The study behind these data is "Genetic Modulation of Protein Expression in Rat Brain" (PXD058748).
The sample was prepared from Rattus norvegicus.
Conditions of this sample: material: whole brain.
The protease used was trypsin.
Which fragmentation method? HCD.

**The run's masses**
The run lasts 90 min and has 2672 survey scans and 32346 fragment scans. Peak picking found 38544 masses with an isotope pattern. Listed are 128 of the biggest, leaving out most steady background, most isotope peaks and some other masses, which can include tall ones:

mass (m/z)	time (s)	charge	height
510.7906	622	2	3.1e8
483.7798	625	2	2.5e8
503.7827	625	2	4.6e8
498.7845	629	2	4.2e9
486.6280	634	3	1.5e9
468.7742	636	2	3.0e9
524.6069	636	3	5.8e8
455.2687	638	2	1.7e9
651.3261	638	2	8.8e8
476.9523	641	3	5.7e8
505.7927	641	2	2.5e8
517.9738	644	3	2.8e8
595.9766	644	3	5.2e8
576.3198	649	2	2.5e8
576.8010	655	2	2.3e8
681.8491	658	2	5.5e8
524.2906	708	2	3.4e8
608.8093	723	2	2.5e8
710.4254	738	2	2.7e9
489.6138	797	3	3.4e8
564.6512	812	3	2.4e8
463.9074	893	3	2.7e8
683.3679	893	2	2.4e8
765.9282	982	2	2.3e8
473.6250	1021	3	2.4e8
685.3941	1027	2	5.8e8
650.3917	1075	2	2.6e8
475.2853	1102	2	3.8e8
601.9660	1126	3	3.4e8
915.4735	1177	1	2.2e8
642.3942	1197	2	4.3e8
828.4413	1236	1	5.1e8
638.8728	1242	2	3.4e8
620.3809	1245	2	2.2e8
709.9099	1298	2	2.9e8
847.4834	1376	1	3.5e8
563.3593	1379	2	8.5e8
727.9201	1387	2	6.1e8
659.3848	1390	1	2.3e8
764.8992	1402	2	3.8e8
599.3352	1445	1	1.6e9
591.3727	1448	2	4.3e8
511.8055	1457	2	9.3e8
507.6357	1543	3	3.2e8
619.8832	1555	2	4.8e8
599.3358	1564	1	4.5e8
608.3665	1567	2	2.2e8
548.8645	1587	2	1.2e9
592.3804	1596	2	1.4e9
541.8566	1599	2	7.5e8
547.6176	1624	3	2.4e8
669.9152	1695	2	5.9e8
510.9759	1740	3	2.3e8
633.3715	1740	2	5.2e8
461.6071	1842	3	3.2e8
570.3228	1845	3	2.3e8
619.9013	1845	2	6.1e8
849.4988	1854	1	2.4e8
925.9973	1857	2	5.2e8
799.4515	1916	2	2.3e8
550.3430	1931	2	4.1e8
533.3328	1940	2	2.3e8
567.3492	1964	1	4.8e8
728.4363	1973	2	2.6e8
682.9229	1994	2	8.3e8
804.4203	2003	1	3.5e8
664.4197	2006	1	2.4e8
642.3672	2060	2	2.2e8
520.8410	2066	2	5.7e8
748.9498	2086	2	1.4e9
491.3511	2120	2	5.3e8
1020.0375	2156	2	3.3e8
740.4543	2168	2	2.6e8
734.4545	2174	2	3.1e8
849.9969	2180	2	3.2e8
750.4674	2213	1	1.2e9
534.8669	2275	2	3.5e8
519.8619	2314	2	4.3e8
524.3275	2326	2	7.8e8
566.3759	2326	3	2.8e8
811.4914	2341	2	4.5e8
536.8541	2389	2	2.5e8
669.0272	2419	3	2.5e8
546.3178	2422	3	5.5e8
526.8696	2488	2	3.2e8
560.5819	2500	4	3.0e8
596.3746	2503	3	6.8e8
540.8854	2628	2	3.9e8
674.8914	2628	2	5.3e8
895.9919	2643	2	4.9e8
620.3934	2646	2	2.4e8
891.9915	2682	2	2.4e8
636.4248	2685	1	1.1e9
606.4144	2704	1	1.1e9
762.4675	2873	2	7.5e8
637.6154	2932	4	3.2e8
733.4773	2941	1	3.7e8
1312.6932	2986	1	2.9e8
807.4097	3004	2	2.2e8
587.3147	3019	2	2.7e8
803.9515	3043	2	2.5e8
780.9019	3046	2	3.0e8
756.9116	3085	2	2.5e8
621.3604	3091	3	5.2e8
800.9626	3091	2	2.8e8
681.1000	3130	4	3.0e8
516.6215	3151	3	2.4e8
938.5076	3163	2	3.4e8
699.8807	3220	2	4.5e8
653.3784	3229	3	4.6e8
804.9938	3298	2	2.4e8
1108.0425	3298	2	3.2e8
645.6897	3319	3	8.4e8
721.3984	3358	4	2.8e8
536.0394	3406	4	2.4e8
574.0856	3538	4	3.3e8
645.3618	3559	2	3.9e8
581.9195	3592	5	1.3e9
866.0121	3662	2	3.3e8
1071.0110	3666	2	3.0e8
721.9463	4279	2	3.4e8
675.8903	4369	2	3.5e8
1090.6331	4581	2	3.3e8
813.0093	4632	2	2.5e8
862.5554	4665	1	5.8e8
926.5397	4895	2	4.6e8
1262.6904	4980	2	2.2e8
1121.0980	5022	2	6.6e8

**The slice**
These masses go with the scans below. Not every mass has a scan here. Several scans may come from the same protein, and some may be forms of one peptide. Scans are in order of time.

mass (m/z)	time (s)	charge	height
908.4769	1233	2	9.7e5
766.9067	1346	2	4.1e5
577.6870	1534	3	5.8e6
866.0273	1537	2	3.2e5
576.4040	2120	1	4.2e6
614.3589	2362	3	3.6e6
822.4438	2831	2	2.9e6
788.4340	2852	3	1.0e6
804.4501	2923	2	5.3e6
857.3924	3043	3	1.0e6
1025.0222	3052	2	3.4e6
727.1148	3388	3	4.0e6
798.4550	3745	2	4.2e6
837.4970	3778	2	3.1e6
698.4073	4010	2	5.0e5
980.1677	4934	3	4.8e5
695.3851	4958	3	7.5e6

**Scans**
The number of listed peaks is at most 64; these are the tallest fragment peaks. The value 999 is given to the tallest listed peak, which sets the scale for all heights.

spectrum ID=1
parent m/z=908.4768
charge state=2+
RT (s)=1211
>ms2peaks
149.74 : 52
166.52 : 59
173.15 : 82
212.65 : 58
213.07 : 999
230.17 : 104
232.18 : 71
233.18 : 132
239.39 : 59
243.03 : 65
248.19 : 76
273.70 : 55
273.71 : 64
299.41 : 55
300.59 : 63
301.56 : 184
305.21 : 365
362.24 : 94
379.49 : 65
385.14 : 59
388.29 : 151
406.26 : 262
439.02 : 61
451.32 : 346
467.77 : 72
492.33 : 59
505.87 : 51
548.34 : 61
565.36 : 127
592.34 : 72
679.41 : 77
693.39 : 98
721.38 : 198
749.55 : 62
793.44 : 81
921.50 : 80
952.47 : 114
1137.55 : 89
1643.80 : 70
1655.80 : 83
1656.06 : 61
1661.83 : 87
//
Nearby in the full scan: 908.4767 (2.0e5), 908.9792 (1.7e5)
Peak labels:
* 305.21 = cleaved tag
* 406.26 = b1
* 451.32 = y1
* 548.34 = y2-NH3
* 565.36 = y2
* 592.34 = b2
* 679.41 = y3
* 693.39 = a3
* 721.38 = b3
* 793.44 = y4
* 921.50 = y6
* 952.47 = b6
* 1137.55 = b8
What it could be:
1. (+304.21)-TWESSGANNNK(+304.21), high
Protein: Ankyrin 3 (Ank3, A0ABK0M8U1)

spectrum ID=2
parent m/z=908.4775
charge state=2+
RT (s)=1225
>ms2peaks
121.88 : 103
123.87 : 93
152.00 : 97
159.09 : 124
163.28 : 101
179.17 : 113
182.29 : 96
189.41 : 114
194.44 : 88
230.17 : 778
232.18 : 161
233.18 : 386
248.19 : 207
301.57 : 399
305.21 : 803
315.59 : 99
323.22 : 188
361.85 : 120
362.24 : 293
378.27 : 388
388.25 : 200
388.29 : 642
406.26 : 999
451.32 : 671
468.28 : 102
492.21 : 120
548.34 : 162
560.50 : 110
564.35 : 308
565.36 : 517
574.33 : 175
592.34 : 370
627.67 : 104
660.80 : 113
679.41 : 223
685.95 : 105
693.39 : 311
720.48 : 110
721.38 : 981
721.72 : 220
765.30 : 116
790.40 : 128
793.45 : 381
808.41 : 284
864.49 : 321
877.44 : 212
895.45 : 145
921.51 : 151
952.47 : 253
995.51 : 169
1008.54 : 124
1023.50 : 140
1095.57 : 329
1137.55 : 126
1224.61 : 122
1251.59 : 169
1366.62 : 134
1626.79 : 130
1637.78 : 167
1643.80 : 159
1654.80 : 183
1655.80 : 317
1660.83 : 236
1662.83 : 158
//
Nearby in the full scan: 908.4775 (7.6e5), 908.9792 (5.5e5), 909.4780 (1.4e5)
The same precursor as scan 1 and at about the same time. Shared peaks include scan 1's b3, b6, b8, y1, y2, y3, y4 and y6.
Peak labels:
* 159.09 = immonium W
* 305.21 = cleaved tag
* 378.27 = a1
* 406.26 = b1
* 451.32 = y1
* 548.34 = y2-NH3
* 564.35 = a2
* 565.36 = y2
* 574.33 = b2-H2O
* 592.34 = b2
* 679.41 = y3
* 693.39 = a3
* 721.38 = b3
* 790.40 = b4-H2O
* 793.45 = y4
* 808.41 = b4
* 864.49 = y5
* 877.44 = b5-H2O
* 895.45 = b5
* 921.51 = y6
* 952.47 = b6
* 995.51 = a7
* 1008.54 = y7
* 1023.50 = b7
* 1095.57 = y8
* 1137.55 = b8
* 1224.61 = y9
* 1251.59 = b9
What it could be:
1. (+304.21)-TWESSGANNNK(+304.21), high
Protein: Ankyrin 3 (Ank3, A0ABK0M8U1)

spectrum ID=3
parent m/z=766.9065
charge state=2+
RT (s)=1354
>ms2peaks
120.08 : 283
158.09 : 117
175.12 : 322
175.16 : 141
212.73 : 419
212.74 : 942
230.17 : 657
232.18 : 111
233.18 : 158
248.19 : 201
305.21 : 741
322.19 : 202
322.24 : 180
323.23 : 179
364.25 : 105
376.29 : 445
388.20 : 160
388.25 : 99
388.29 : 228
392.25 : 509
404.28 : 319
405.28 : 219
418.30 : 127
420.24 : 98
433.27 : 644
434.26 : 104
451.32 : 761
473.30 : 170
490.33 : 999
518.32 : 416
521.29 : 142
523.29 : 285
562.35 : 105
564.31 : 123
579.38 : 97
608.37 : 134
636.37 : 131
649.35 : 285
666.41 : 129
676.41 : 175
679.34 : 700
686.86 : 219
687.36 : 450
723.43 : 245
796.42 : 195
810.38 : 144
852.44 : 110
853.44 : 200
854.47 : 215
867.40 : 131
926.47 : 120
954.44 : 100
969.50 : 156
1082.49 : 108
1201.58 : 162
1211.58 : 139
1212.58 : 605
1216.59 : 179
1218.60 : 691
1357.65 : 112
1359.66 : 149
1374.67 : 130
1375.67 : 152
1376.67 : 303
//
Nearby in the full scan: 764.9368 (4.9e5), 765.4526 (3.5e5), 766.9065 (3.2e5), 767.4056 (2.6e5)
Peak labels:
* 305.21 = cleaved tag
* 405.28 = a1
* 433.27 = b1
* 451.32 = y1
* 562.35 = y2-NH3
* 564.31 = b2
* 579.38 = y2
* 666.41 = y3
* 679.34 = b3
* 723.43 = y4
* 810.38 = b4
* 854.47 = y5
* 867.40 = b5
* 954.44 = b6
* 969.50 = y6
* 1082.49 = b7
What it could be:
1. (+304.21)-QMDMGSQK(+304.21), high
Protein: Centriole, cilia and spindle-associated protein (Ccsap, A0ABK0LGN9)

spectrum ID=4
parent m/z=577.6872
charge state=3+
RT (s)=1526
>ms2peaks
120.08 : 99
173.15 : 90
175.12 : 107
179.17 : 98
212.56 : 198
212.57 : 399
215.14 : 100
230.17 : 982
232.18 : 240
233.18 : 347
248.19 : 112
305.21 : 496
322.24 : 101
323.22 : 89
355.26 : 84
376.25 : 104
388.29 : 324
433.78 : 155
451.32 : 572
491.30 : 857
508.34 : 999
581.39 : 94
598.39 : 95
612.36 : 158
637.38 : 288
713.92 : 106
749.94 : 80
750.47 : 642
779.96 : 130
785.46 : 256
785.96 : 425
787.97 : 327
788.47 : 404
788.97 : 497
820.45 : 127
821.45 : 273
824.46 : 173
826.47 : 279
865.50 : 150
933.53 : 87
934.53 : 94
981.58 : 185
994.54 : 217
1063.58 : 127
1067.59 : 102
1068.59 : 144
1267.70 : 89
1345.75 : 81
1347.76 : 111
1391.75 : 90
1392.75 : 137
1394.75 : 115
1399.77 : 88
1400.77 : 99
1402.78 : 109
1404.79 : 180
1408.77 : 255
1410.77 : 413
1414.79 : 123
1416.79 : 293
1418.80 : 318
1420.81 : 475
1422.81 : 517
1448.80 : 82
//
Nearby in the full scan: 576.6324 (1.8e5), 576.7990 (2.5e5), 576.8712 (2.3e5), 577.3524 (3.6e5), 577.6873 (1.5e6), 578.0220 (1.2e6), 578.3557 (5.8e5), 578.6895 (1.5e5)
Peak labels:
* 305.21 = cleaved tag
* 433.78 = b2++
* 451.32 = y1
* 491.30 = b3++
* 508.34 = y2
* 612.36 = b5++
* 637.38 = y3
* 750.47 = y4
* 865.50 = y5
* 981.58 = b3
* 994.54 = y6
What it could be:
1. (+304.21)-K(+304.21)EDLEGK(+304.21), high
Protein: Heat shock protein 105 kDa (Hsph1, Q66HA8)

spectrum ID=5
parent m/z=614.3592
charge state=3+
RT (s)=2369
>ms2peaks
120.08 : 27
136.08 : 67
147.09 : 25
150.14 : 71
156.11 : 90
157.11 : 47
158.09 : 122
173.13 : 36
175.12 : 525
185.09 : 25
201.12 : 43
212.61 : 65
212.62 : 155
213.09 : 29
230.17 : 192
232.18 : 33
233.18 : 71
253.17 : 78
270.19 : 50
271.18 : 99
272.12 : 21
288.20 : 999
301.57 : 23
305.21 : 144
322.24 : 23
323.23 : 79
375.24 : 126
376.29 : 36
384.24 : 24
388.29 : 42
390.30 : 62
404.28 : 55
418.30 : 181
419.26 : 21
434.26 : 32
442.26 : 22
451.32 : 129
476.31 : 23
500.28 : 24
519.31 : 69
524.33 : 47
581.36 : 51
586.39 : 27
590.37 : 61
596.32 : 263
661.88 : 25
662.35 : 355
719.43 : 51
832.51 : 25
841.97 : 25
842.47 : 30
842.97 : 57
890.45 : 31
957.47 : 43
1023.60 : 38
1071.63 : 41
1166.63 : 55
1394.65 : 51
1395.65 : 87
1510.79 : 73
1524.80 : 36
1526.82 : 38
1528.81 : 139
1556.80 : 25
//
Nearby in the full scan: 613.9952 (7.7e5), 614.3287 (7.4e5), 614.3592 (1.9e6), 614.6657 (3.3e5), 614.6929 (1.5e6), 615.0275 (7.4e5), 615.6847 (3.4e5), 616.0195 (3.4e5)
Peak labels:
* 157.11 = y1-H2O
* 158.09 = y1-NH3
* 173.13 = int. SL-CO
* 175.12 = y1
* 201.12 = int. SL
* 270.19 = y2-H2O
* 271.18 = y2-NH3
* 288.20 = y2
* 305.21 = cleaved tag
* 375.24 = y3
* 376.29 = a1
* 404.28 = b1
* 476.31 = b3++
* 519.31 = b2
* 581.36 = b5-H2O++
* 590.37 = b5++
* 661.88 = y9++
* 662.35 = y6
* 890.45 = y8
What it could be:
1. (+304.21)-VDK(+304.21)LDASESLR, high
Protein: Clathrin heavy chain 1 (Cltc, P11442)

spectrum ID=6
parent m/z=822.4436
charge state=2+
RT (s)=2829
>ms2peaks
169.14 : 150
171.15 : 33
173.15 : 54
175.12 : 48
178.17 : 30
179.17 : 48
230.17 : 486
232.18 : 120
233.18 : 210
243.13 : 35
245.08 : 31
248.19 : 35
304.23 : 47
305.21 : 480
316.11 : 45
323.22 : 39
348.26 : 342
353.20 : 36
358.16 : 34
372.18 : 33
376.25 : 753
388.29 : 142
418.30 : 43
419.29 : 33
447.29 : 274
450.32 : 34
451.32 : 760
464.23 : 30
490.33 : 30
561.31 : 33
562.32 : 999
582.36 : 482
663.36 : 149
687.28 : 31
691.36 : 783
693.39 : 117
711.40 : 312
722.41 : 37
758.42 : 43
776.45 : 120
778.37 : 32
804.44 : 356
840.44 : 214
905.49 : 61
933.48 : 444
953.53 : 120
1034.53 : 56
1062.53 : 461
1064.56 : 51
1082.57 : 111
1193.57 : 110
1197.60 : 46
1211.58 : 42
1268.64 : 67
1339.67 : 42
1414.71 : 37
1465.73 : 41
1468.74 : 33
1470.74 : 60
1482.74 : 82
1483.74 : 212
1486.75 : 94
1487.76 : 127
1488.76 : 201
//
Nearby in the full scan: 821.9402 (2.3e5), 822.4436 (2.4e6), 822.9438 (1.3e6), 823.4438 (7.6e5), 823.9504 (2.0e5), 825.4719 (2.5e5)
Peak labels:
* 243.13 = int. EL
* 245.08 = int. DE
* 305.21 = cleaved tag
* 316.11 = int. ADE
* 348.26 = a1
* 358.16 = int. DEL
* 372.18 = int. ELE
* 376.25 = b1
* 419.29 = a2
* 447.29 = b2
* 451.32 = y1
* 562.32 = b3
* 582.36 = y2
* 663.36 = a4
* 691.36 = b4
* 693.39 = y3-H2O
* 711.40 = y3
* 776.45 = a5
* 804.44 = b5
* 840.44 = y4
* 905.49 = a6
* 933.48 = b6
* 953.53 = y5
* 1034.53 = a7
* 1062.53 = b7
* 1064.56 = y6-H2O
* 1082.57 = y6
* 1193.57 = b8
* 1197.60 = y7
* 1268.64 = y8
What it could be:
1. (+304.21)-AADELEEMK(+304.21), high
Protein: Transcription elongation factor A protein-like 1 (Tceal1, Q5PPP3)

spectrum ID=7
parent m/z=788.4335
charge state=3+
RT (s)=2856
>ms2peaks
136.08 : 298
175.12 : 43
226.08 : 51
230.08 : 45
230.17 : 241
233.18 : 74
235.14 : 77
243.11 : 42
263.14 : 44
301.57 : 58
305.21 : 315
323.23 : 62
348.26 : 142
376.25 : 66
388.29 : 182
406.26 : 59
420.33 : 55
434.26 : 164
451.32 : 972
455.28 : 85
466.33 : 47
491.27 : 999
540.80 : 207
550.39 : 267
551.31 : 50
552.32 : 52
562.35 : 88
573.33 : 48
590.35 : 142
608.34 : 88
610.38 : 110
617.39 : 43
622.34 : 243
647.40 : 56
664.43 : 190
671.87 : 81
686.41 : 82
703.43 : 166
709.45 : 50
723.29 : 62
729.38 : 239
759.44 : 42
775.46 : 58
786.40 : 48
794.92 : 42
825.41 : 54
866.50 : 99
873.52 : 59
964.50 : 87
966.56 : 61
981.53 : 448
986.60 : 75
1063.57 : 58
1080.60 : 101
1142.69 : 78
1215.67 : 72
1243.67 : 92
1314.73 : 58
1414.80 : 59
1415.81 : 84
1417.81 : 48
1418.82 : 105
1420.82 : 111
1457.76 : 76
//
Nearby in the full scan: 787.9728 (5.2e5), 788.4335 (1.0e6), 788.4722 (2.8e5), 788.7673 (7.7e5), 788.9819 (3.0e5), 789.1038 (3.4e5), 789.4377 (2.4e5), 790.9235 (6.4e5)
Peak labels:
* 136.08 = immonium Y
* 230.08 = int. DN
* 235.14 = int. VY-CO
* 243.11 = int. NQ
* 263.14 = int. VY
* 305.21 = cleaved tag
* 451.32 = y1
* 491.27 = b5++
* 540.80 = b6++
* 550.39 = y2
* 573.33 = b2-NH3
* 622.34 = b7++
* 647.40 = y3-NH3
* 664.43 = y3
* 671.87 = b8++
* 686.41 = b3-NH3
* 729.38 = b9++
* 775.46 = y4-NH3
* 786.40 = b10++
* 866.50 = b4
* 964.50 = b5-NH3
* 981.53 = b5
* 1063.57 = b6-NH3
* 1080.60 = b6
* 1215.67 = a7
* 1243.67 = b7
* 1457.76 = b9
What it could be:
1. (+304.21)-RELYDVYVDNQNVK(+304.21), high
Protein: DENN domain-containing protein 11 (Dennd11, Q0PGW2)

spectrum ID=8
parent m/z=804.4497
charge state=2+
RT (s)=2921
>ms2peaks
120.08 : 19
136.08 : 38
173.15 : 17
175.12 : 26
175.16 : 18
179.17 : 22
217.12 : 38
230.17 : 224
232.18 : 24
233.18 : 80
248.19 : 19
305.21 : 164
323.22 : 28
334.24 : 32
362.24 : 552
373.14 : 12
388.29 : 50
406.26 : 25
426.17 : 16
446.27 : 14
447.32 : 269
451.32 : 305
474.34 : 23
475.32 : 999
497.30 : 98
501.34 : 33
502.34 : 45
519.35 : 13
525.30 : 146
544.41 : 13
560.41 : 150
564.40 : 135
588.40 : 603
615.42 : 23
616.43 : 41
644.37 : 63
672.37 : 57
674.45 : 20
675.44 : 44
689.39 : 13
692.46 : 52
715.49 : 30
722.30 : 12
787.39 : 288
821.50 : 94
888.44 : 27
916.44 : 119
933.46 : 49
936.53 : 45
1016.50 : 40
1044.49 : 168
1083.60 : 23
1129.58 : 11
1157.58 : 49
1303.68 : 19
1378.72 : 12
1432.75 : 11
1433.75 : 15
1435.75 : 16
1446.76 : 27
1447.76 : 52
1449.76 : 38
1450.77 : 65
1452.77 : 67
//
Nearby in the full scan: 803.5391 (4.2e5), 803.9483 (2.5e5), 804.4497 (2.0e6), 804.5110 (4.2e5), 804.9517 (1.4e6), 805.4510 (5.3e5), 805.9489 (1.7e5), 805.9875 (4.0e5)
Peak labels:
* 120.08 = immonium F
* 136.08 = immonium Y
* 305.21 = cleaved tag
* 334.24 = a1
* 362.24 = b1
* 373.14 = int. DEQ
* 426.17 = int. YFD
* 451.32 = y1
* 497.30 = a2
* 525.30 = b2
* 564.40 = y2
* 644.37 = a3
* 672.37 = b3
* 674.45 = y3-H2O
* 675.44 = y3-NH3
* 692.46 = y3
* 787.39 = b4
* 821.50 = y4
* 888.44 = a5
* 916.44 = b5
* 936.53 = y5
* 1016.50 = a6
* 1044.49 = b6
* 1083.60 = y6
* 1129.58 = a7
* 1157.58 = b7
What it could be:
1. (+304.21)-GYFDEQLK(+304.21), high
Protein: Large ribosomal subunit protein mL49 (Mrpl49, A0A8I6AG94)

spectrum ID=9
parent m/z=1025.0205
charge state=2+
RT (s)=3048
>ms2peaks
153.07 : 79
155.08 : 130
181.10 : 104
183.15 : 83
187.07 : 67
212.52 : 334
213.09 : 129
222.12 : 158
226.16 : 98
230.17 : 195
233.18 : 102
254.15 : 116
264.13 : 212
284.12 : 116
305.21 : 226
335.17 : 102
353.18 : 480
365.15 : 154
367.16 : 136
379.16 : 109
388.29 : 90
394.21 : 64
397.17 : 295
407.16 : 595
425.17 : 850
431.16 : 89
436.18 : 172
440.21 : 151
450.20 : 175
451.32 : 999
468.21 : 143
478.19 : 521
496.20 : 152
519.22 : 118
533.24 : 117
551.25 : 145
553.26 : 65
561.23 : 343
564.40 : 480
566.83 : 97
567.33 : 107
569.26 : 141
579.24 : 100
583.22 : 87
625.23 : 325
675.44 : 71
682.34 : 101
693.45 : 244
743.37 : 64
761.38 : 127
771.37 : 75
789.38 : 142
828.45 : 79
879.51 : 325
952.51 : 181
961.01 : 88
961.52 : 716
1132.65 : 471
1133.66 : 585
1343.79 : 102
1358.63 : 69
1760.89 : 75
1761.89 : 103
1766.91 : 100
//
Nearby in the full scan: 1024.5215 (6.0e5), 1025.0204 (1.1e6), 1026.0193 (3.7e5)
Peak labels:
* 213.09 = b2-CH4SO
* 254.15 = int. PGV
* 284.12 = int. PDA
* 305.21 = cleaved tag
* 425.17 = b4-CH4SO
* 431.16 = int. M(+15.99)PDA
* 440.21 = int. PGVGE
* 451.32 = y1
* 496.20 = b5-CH4SO
* 564.40 = y2
* 566.83 = y8++
* 567.33 = y8++ M+1
* 569.26 = int. PGVGEE
* 675.44 = y3-H2O
* 693.45 = y3
* 879.51 = y5
* 1132.65 = y8
* 1133.66 = y8 M+1
What it could be:
1. (+42.01)-SM(+15.99)PDAM(+15.99)PLPGVGEELK(+304.21), fairly high
Protein: Adenosylhomocysteinase-like 1 (Ahcyl1, A0A8L2UQN5)

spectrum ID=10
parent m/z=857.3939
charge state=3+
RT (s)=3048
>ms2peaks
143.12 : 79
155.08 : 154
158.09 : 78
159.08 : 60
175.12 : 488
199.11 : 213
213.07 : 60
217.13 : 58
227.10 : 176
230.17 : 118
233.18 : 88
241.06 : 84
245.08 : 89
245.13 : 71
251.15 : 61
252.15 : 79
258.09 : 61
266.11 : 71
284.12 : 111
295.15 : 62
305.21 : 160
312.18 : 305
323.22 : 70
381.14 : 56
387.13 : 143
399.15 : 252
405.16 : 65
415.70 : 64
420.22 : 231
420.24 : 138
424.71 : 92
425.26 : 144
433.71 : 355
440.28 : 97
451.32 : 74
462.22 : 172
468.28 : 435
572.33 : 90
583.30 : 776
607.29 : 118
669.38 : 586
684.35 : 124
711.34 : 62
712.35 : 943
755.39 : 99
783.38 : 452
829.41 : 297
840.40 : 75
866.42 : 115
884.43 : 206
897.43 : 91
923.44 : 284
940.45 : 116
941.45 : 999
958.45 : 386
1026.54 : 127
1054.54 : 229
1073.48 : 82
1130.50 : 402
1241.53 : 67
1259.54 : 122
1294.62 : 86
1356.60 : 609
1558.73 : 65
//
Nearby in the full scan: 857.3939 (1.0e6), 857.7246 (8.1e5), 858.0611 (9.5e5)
Peak labels:
* 158.09 = y1-NH3
* 159.08 = int. TG
* 175.12 = y1
* 199.11 = int. PE-CO
* 217.13 = int. PF-CO
* 227.10 = int. PE
* 245.08 = int. DE
* 245.13 = int. PF
* 251.15 = int. LH
* 258.09 = int. C(+57.02)P
* 266.11 = int. PEG-H2O
* 284.12 = int. PEG
* 295.15 = y2-NH3
* 305.21 = cleaved tag
* 312.18 = y2
* 387.13 = int. C(+57.02)PE
* 399.15 = int. PEGD
* 405.16 = int. C(+57.02)PF
* 425.26 = y3
* 440.28 = a1
* 468.28 = b1
* 572.33 = y4
* 583.30 = b2
* 669.38 = y5
* 684.35 = a3
* 712.35 = b3
* 755.39 = a4
* 783.38 = b4
* 829.41 = y6
* 866.42 = b5-H2O
* 884.43 = b5
* 923.44 = b6-H2O
* 940.45 = y7-H2O
* 941.45 = b6
* 958.45 = y7
* 1026.54 = a7
* 1054.54 = b7
* 1073.48 = y8
* 1130.50 = y9
* 1241.53 = y10-H2O
* 1259.54 = y10
* 1356.60 = y11
What it could be:
1. (+304.21)-YDEATGLC(+57.02)PEGDEC(+57.02)PFLHR, high
Protein: Unk zinc finger (Unk, D3ZV40)

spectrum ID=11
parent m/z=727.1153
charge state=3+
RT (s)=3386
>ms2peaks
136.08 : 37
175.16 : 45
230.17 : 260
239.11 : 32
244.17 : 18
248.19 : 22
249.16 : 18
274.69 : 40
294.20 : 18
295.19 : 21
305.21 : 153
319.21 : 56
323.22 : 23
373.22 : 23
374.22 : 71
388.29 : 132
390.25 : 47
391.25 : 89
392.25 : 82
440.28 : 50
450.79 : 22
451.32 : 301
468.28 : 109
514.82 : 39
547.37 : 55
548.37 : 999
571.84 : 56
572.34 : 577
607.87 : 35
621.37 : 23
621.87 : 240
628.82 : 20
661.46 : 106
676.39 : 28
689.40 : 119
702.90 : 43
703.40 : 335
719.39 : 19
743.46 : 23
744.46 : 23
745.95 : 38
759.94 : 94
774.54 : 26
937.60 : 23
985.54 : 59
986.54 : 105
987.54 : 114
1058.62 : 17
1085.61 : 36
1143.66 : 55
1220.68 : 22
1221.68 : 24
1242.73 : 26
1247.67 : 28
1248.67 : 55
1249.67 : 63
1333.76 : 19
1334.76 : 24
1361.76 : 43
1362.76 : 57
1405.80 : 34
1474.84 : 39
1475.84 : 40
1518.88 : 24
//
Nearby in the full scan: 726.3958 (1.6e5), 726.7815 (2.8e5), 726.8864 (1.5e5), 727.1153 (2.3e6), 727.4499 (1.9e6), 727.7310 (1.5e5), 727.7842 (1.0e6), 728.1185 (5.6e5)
Peak labels:
* 136.08 = immonium Y
* 274.69 = y2++
* 305.21 = cleaved tag
* 440.28 = a1
* 450.79 = b2++
* 451.32 = y1
* 468.28 = b1
* 514.82 = b3++
* 548.37 = y2
* 572.34 = b4++
* 621.87 = b5++
* 661.46 = y3
* 676.39 = int. K(+304.21)QD
* 703.40 = b6++
* 759.94 = b7++
* 774.54 = y4
* 937.60 = y5
* 1143.66 = b4
* 1242.73 = b5
* 1405.80 = b6
* 1518.88 = b7
What it could be:
1. (+304.21)-YK(+304.21)QDVYLLPK(+304.21), high
Protein: Adenosylhomocysteinase-like 1 (Ahcyl1, A0A8L2UQN5)

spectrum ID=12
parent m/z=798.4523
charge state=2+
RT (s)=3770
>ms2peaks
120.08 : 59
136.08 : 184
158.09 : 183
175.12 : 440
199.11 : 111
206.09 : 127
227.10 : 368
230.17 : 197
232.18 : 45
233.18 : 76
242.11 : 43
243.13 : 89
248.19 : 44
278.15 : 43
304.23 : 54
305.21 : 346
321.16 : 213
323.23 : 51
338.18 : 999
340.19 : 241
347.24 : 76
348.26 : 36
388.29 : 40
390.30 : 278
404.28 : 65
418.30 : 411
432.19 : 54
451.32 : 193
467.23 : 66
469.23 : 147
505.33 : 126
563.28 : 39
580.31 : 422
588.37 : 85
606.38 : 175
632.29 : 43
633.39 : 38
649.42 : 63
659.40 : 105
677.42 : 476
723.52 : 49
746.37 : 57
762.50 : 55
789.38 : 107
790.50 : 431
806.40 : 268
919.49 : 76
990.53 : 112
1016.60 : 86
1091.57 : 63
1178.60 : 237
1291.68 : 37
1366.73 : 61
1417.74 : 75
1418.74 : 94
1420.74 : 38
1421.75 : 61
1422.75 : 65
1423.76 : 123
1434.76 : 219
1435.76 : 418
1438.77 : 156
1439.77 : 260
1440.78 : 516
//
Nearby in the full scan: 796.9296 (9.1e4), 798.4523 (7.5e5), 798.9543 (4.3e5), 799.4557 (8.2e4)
Peak labels:
* 136.08 = immonium Y
* 158.09 = y1-NH3
* 175.12 = y1
* 199.11 = int. PE-CO
* 227.10 = int. PE
* 243.13 = int. EI
* 305.21 = cleaved tag
* 321.16 = y2-NH3
* 338.18 = y2
* 340.19 = int. LPE
* 390.30 = a1
* 418.30 = b1
* 467.23 = y3
* 469.23 = int. PEIE
* 505.33 = b2
* 563.28 = y4-NH3
* 580.31 = y4
* 588.37 = b3-H2O
* 606.38 = b3
* 632.29 = int. PEIEY
* 649.42 = a4
* 659.40 = b4-H2O
* 677.42 = b4
* 762.50 = a5
* 789.38 = y6-NH3
* 790.50 = b5
* 806.40 = y6
* 919.49 = y7
* 990.53 = y8
* 1016.60 = b7
* 1091.57 = y9
* 1178.60 = y10
What it could be:
1. (+304.21)-LSTALPEIEYR, high
Protein: Macoilin (Maco1, Q4V7D3)

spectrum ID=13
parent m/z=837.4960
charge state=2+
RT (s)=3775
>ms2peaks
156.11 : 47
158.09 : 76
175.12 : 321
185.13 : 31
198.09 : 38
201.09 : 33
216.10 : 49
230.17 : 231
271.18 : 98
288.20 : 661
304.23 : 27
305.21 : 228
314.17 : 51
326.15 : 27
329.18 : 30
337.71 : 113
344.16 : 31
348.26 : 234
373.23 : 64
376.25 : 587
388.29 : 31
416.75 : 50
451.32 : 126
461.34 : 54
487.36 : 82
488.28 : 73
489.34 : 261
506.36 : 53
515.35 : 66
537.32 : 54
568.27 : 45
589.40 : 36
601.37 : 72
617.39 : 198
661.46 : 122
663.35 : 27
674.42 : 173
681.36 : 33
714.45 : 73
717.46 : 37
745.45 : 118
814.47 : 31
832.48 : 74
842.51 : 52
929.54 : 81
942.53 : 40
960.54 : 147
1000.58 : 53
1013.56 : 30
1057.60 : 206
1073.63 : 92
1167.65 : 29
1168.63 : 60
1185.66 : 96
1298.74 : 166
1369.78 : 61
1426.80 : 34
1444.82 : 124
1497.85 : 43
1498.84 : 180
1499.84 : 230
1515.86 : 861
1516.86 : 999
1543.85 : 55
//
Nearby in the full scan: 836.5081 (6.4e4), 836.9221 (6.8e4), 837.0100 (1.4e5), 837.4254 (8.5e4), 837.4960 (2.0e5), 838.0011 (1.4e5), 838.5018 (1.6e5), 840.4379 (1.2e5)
Peak labels:
* 158.09 = y1-NH3
* 175.12 = y1
* 185.13 = int. IA
* 198.09 = int. SQ-H2O
* 201.09 = int. AE
* 216.10 = int. SQ
* 271.18 = y2-NH3
* 288.20 = y2
* 305.21 = cleaved tag
* 314.17 = int. IAE
* 329.18 = int. SQI
* 344.16 = int. QGAS
* 348.26 = a1
* 376.25 = b1
* 461.34 = a2
* 488.28 = y4
* 489.34 = b2
* 589.40 = a3
* 601.37 = y5
* 617.39 = b3
* 674.42 = b4
* 714.45 = y6
* 717.46 = a5
* 745.45 = b5
* 814.47 = b6-H2O
* 832.48 = b6
* 842.51 = y7
* 929.54 = y8
* 942.53 = b7-H2O
* 960.54 = b7
* 1000.58 = y9
* 1057.60 = y10
* 1073.63 = b8
* 1167.65 = y11-H2O
* 1168.63 = y11-NH3
* 1185.66 = y11
* 1298.74 = y12
What it could be:
1. (+304.21)-ALQGASQIIAEIR, high
Protein: Dynamin-1-like protein (Dnm1l, O35303)

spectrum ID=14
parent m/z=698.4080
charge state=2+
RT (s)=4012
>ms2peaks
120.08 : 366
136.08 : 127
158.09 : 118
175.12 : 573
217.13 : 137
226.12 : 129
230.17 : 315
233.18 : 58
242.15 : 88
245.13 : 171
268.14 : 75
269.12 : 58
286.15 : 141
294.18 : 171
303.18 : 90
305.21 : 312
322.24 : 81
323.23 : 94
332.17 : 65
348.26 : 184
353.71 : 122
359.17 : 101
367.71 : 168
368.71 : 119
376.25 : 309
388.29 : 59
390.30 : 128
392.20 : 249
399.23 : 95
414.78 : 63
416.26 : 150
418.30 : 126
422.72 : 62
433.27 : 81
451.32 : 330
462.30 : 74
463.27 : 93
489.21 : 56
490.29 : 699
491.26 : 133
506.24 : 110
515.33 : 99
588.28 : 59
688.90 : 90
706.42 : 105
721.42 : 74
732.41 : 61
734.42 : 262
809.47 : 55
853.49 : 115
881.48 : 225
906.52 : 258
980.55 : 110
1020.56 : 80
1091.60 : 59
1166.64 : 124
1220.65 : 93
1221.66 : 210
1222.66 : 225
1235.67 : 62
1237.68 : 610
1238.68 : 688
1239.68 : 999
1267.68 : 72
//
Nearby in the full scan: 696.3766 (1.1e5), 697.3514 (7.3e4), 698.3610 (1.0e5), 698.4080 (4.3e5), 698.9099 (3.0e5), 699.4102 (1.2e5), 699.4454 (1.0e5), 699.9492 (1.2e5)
Peak labels:
* 120.08 = immonium F
* 158.09 = y1-NH3
* 175.12 = y1
* 286.15 = y2-NH3
* 303.18 = y2
* 305.21 = cleaved tag
* 348.26 = a1
* 359.17 = int. NPF
* 376.25 = b1
* 392.20 = int. PFF
* 399.23 = y3-NH3
* 416.26 = y3
* 462.30 = a2
* 490.29 = b2
* 491.26 = int. PFFV
* 506.24 = int. NPFF
* 515.33 = y4
* 706.42 = a4
* 732.41 = int. PFFVLQ
* 734.42 = b4
* 809.47 = y6
* 853.49 = a5
* 881.48 = b5
* 906.52 = y7
* 980.55 = b6
* 1020.56 = y8
What it could be:
1. (+304.21)-ANPFFVLQR, high
Protein: TBC1 domain family member 9B (Tbc1d9b, F1LRL4)

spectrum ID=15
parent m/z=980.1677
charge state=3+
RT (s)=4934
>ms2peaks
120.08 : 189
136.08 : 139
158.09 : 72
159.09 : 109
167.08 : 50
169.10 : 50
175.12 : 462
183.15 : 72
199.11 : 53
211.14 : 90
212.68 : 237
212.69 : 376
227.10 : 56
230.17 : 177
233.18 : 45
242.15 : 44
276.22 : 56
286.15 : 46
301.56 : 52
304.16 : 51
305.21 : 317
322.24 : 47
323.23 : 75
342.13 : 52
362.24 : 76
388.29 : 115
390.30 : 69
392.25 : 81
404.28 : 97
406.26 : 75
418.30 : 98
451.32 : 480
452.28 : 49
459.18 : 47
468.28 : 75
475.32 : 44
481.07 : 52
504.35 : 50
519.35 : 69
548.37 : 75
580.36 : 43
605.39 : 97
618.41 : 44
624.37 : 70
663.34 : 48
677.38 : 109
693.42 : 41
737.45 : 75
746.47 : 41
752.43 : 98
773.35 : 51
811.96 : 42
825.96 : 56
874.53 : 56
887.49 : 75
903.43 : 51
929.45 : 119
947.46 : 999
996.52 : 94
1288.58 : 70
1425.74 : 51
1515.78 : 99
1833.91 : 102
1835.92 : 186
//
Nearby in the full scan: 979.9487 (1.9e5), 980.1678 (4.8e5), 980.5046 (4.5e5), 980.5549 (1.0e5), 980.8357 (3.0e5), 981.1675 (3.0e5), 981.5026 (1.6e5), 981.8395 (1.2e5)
Peak labels:
* 120.08 = immonium F
* 158.09 = y1-NH3
* 159.09 = immonium W
* 175.12 = y1
* 305.21 = cleaved tag
* 342.13 = int. PED
* 362.24 = b1
* 677.38 = b4
* 752.43 = b11++
* 825.96 = b12++
* 887.49 = b6-NH3
* 929.45 = y8-H2O
* 947.46 = y8
* 996.52 = b15++
* 1288.58 = y11
What it could be:
1. (+304.21)-GDTVARPLFLEFPEDPSTWSVDR, fairly high
Protein: Lysosomal alpha-glucosidase (Gaa, Q6P7A9)

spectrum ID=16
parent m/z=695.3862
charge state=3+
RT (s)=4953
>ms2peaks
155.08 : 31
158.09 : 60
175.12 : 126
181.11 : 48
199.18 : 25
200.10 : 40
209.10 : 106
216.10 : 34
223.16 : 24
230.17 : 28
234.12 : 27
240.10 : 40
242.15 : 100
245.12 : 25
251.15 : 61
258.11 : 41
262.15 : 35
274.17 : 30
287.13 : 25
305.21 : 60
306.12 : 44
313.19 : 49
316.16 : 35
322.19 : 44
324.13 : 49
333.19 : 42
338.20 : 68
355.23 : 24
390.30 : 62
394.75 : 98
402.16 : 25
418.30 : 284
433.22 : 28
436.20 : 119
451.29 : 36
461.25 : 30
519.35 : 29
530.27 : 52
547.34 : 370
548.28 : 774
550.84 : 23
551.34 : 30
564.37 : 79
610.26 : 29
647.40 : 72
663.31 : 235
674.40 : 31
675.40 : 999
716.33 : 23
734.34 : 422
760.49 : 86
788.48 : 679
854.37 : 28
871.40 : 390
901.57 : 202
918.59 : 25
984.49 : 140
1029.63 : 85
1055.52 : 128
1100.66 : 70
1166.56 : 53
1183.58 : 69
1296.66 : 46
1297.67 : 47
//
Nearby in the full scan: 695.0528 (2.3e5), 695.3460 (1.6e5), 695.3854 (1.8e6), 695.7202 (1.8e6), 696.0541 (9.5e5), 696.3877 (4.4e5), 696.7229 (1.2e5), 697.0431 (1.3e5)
Peak labels:
* 158.09 = y1-NH3
* 175.12 = y1
* 181.11 = int. HA-CO
* 200.10 = int. QA
* 209.10 = int. HA
* 216.10 = int. SQ
* 223.16 = int. LH-CO
* 240.10 = int. EQ-H2O
* 242.15 = int. QL
* 245.12 = y2-NH3
* 251.15 = int. LH
* 258.11 = int. EQ
* 262.15 = y2
* 287.13 = int. SQA
* 305.21 = cleaved tag
* 313.19 = int. LQA
* 316.16 = y3-NH3
* 322.19 = int. ALH
* 324.13 = int. HAD
* 333.19 = y3
* 355.23 = int. QLL
* 390.30 = a1
* 402.16 = int. ADSQ
* 418.30 = b1
* 436.20 = y8++
* 461.25 = y4
* 519.35 = a2
* 530.27 = y5-H2O
* 547.34 = b2
* 548.28 = y5
* 647.40 = a3
* 663.31 = y6
* 675.40 = b3
* 716.33 = y7-H2O
* 734.34 = y7
* 760.49 = a4
* 788.48 = b4
* 854.37 = y8-NH3
* 871.40 = y8
* 901.57 = b5
* 984.49 = y9
* 1029.63 = b6
* 1055.52 = y10
* 1100.66 = b7
* 1166.56 = y11-NH3
* 1183.58 = y11
* 1296.66 = y12
* 1297.67 = y12 M+1
What it could be:
1. (+304.21)-LEQLLQALHADSQASR, high
Protein: Diacylglycerol kinase (Dgkh, D3ZSZ6)

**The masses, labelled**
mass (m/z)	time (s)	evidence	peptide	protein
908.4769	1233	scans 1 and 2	(+304.21)-TWESSGANNNK(+304.21)	Ank3
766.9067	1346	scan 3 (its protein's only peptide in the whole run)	(+304.21)-QMDMGSQK(+304.21)	Ccsap (rests on one peptide)
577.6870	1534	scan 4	(+304.21)-K(+304.21)EDLEGK(+304.21)	Hsph1
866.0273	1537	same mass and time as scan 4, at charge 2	(+304.21)-K(+304.21)EDLEGK(+304.21)	Hsph1
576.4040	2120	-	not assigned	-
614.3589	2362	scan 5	(+304.21)-VDK(+304.21)LDASESLR	Cltc
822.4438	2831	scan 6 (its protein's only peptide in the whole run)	(+304.21)-AADELEEMK(+304.21)	Tceal1 (rests on one peptide)
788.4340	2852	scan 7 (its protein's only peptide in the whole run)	(+304.21)-RELYDVYVDNQNVK(+304.21)	Dennd11 (rests on one peptide)
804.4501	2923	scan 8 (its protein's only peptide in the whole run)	(+304.21)-GYFDEQLK(+304.21)	Mrpl49 (rests on one peptide)
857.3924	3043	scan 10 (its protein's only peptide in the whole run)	(+304.21)-YDEATGLC(+57.02)PEGDEC(+57.02)PFLHR	Unk (rests on one peptide)
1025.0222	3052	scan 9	(+42.01)-SM(+15.99)PDAM(+15.99)PLPGVGEELK(+304.21)	Ahcyl1
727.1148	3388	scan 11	(+304.21)-YK(+304.21)QDVYLLPK(+304.21)	Ahcyl1
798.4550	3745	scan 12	(+304.21)-LSTALPEIEYR	Maco1
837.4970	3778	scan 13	(+304.21)-ALQGASQIIAEIR	Dnm1l
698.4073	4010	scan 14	(+304.21)-ANPFFVLQR	Tbc1d9b
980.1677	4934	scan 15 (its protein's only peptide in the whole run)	(+304.21)-GDTVARPLFLEFPEDPSTWSVDR	Gaa (rests on one peptide)
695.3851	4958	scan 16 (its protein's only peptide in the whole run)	(+304.21)-LEQLLQALHADSQASR	Dgkh (rests on one peptide)

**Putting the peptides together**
- Scans 9 and 11: 2 peptides of Adenosylhomocysteinase-like 1 (Ahcyl1, A0A8L2UQN5). These scans cover residues 2-17 and 477-486 of its 530 residues.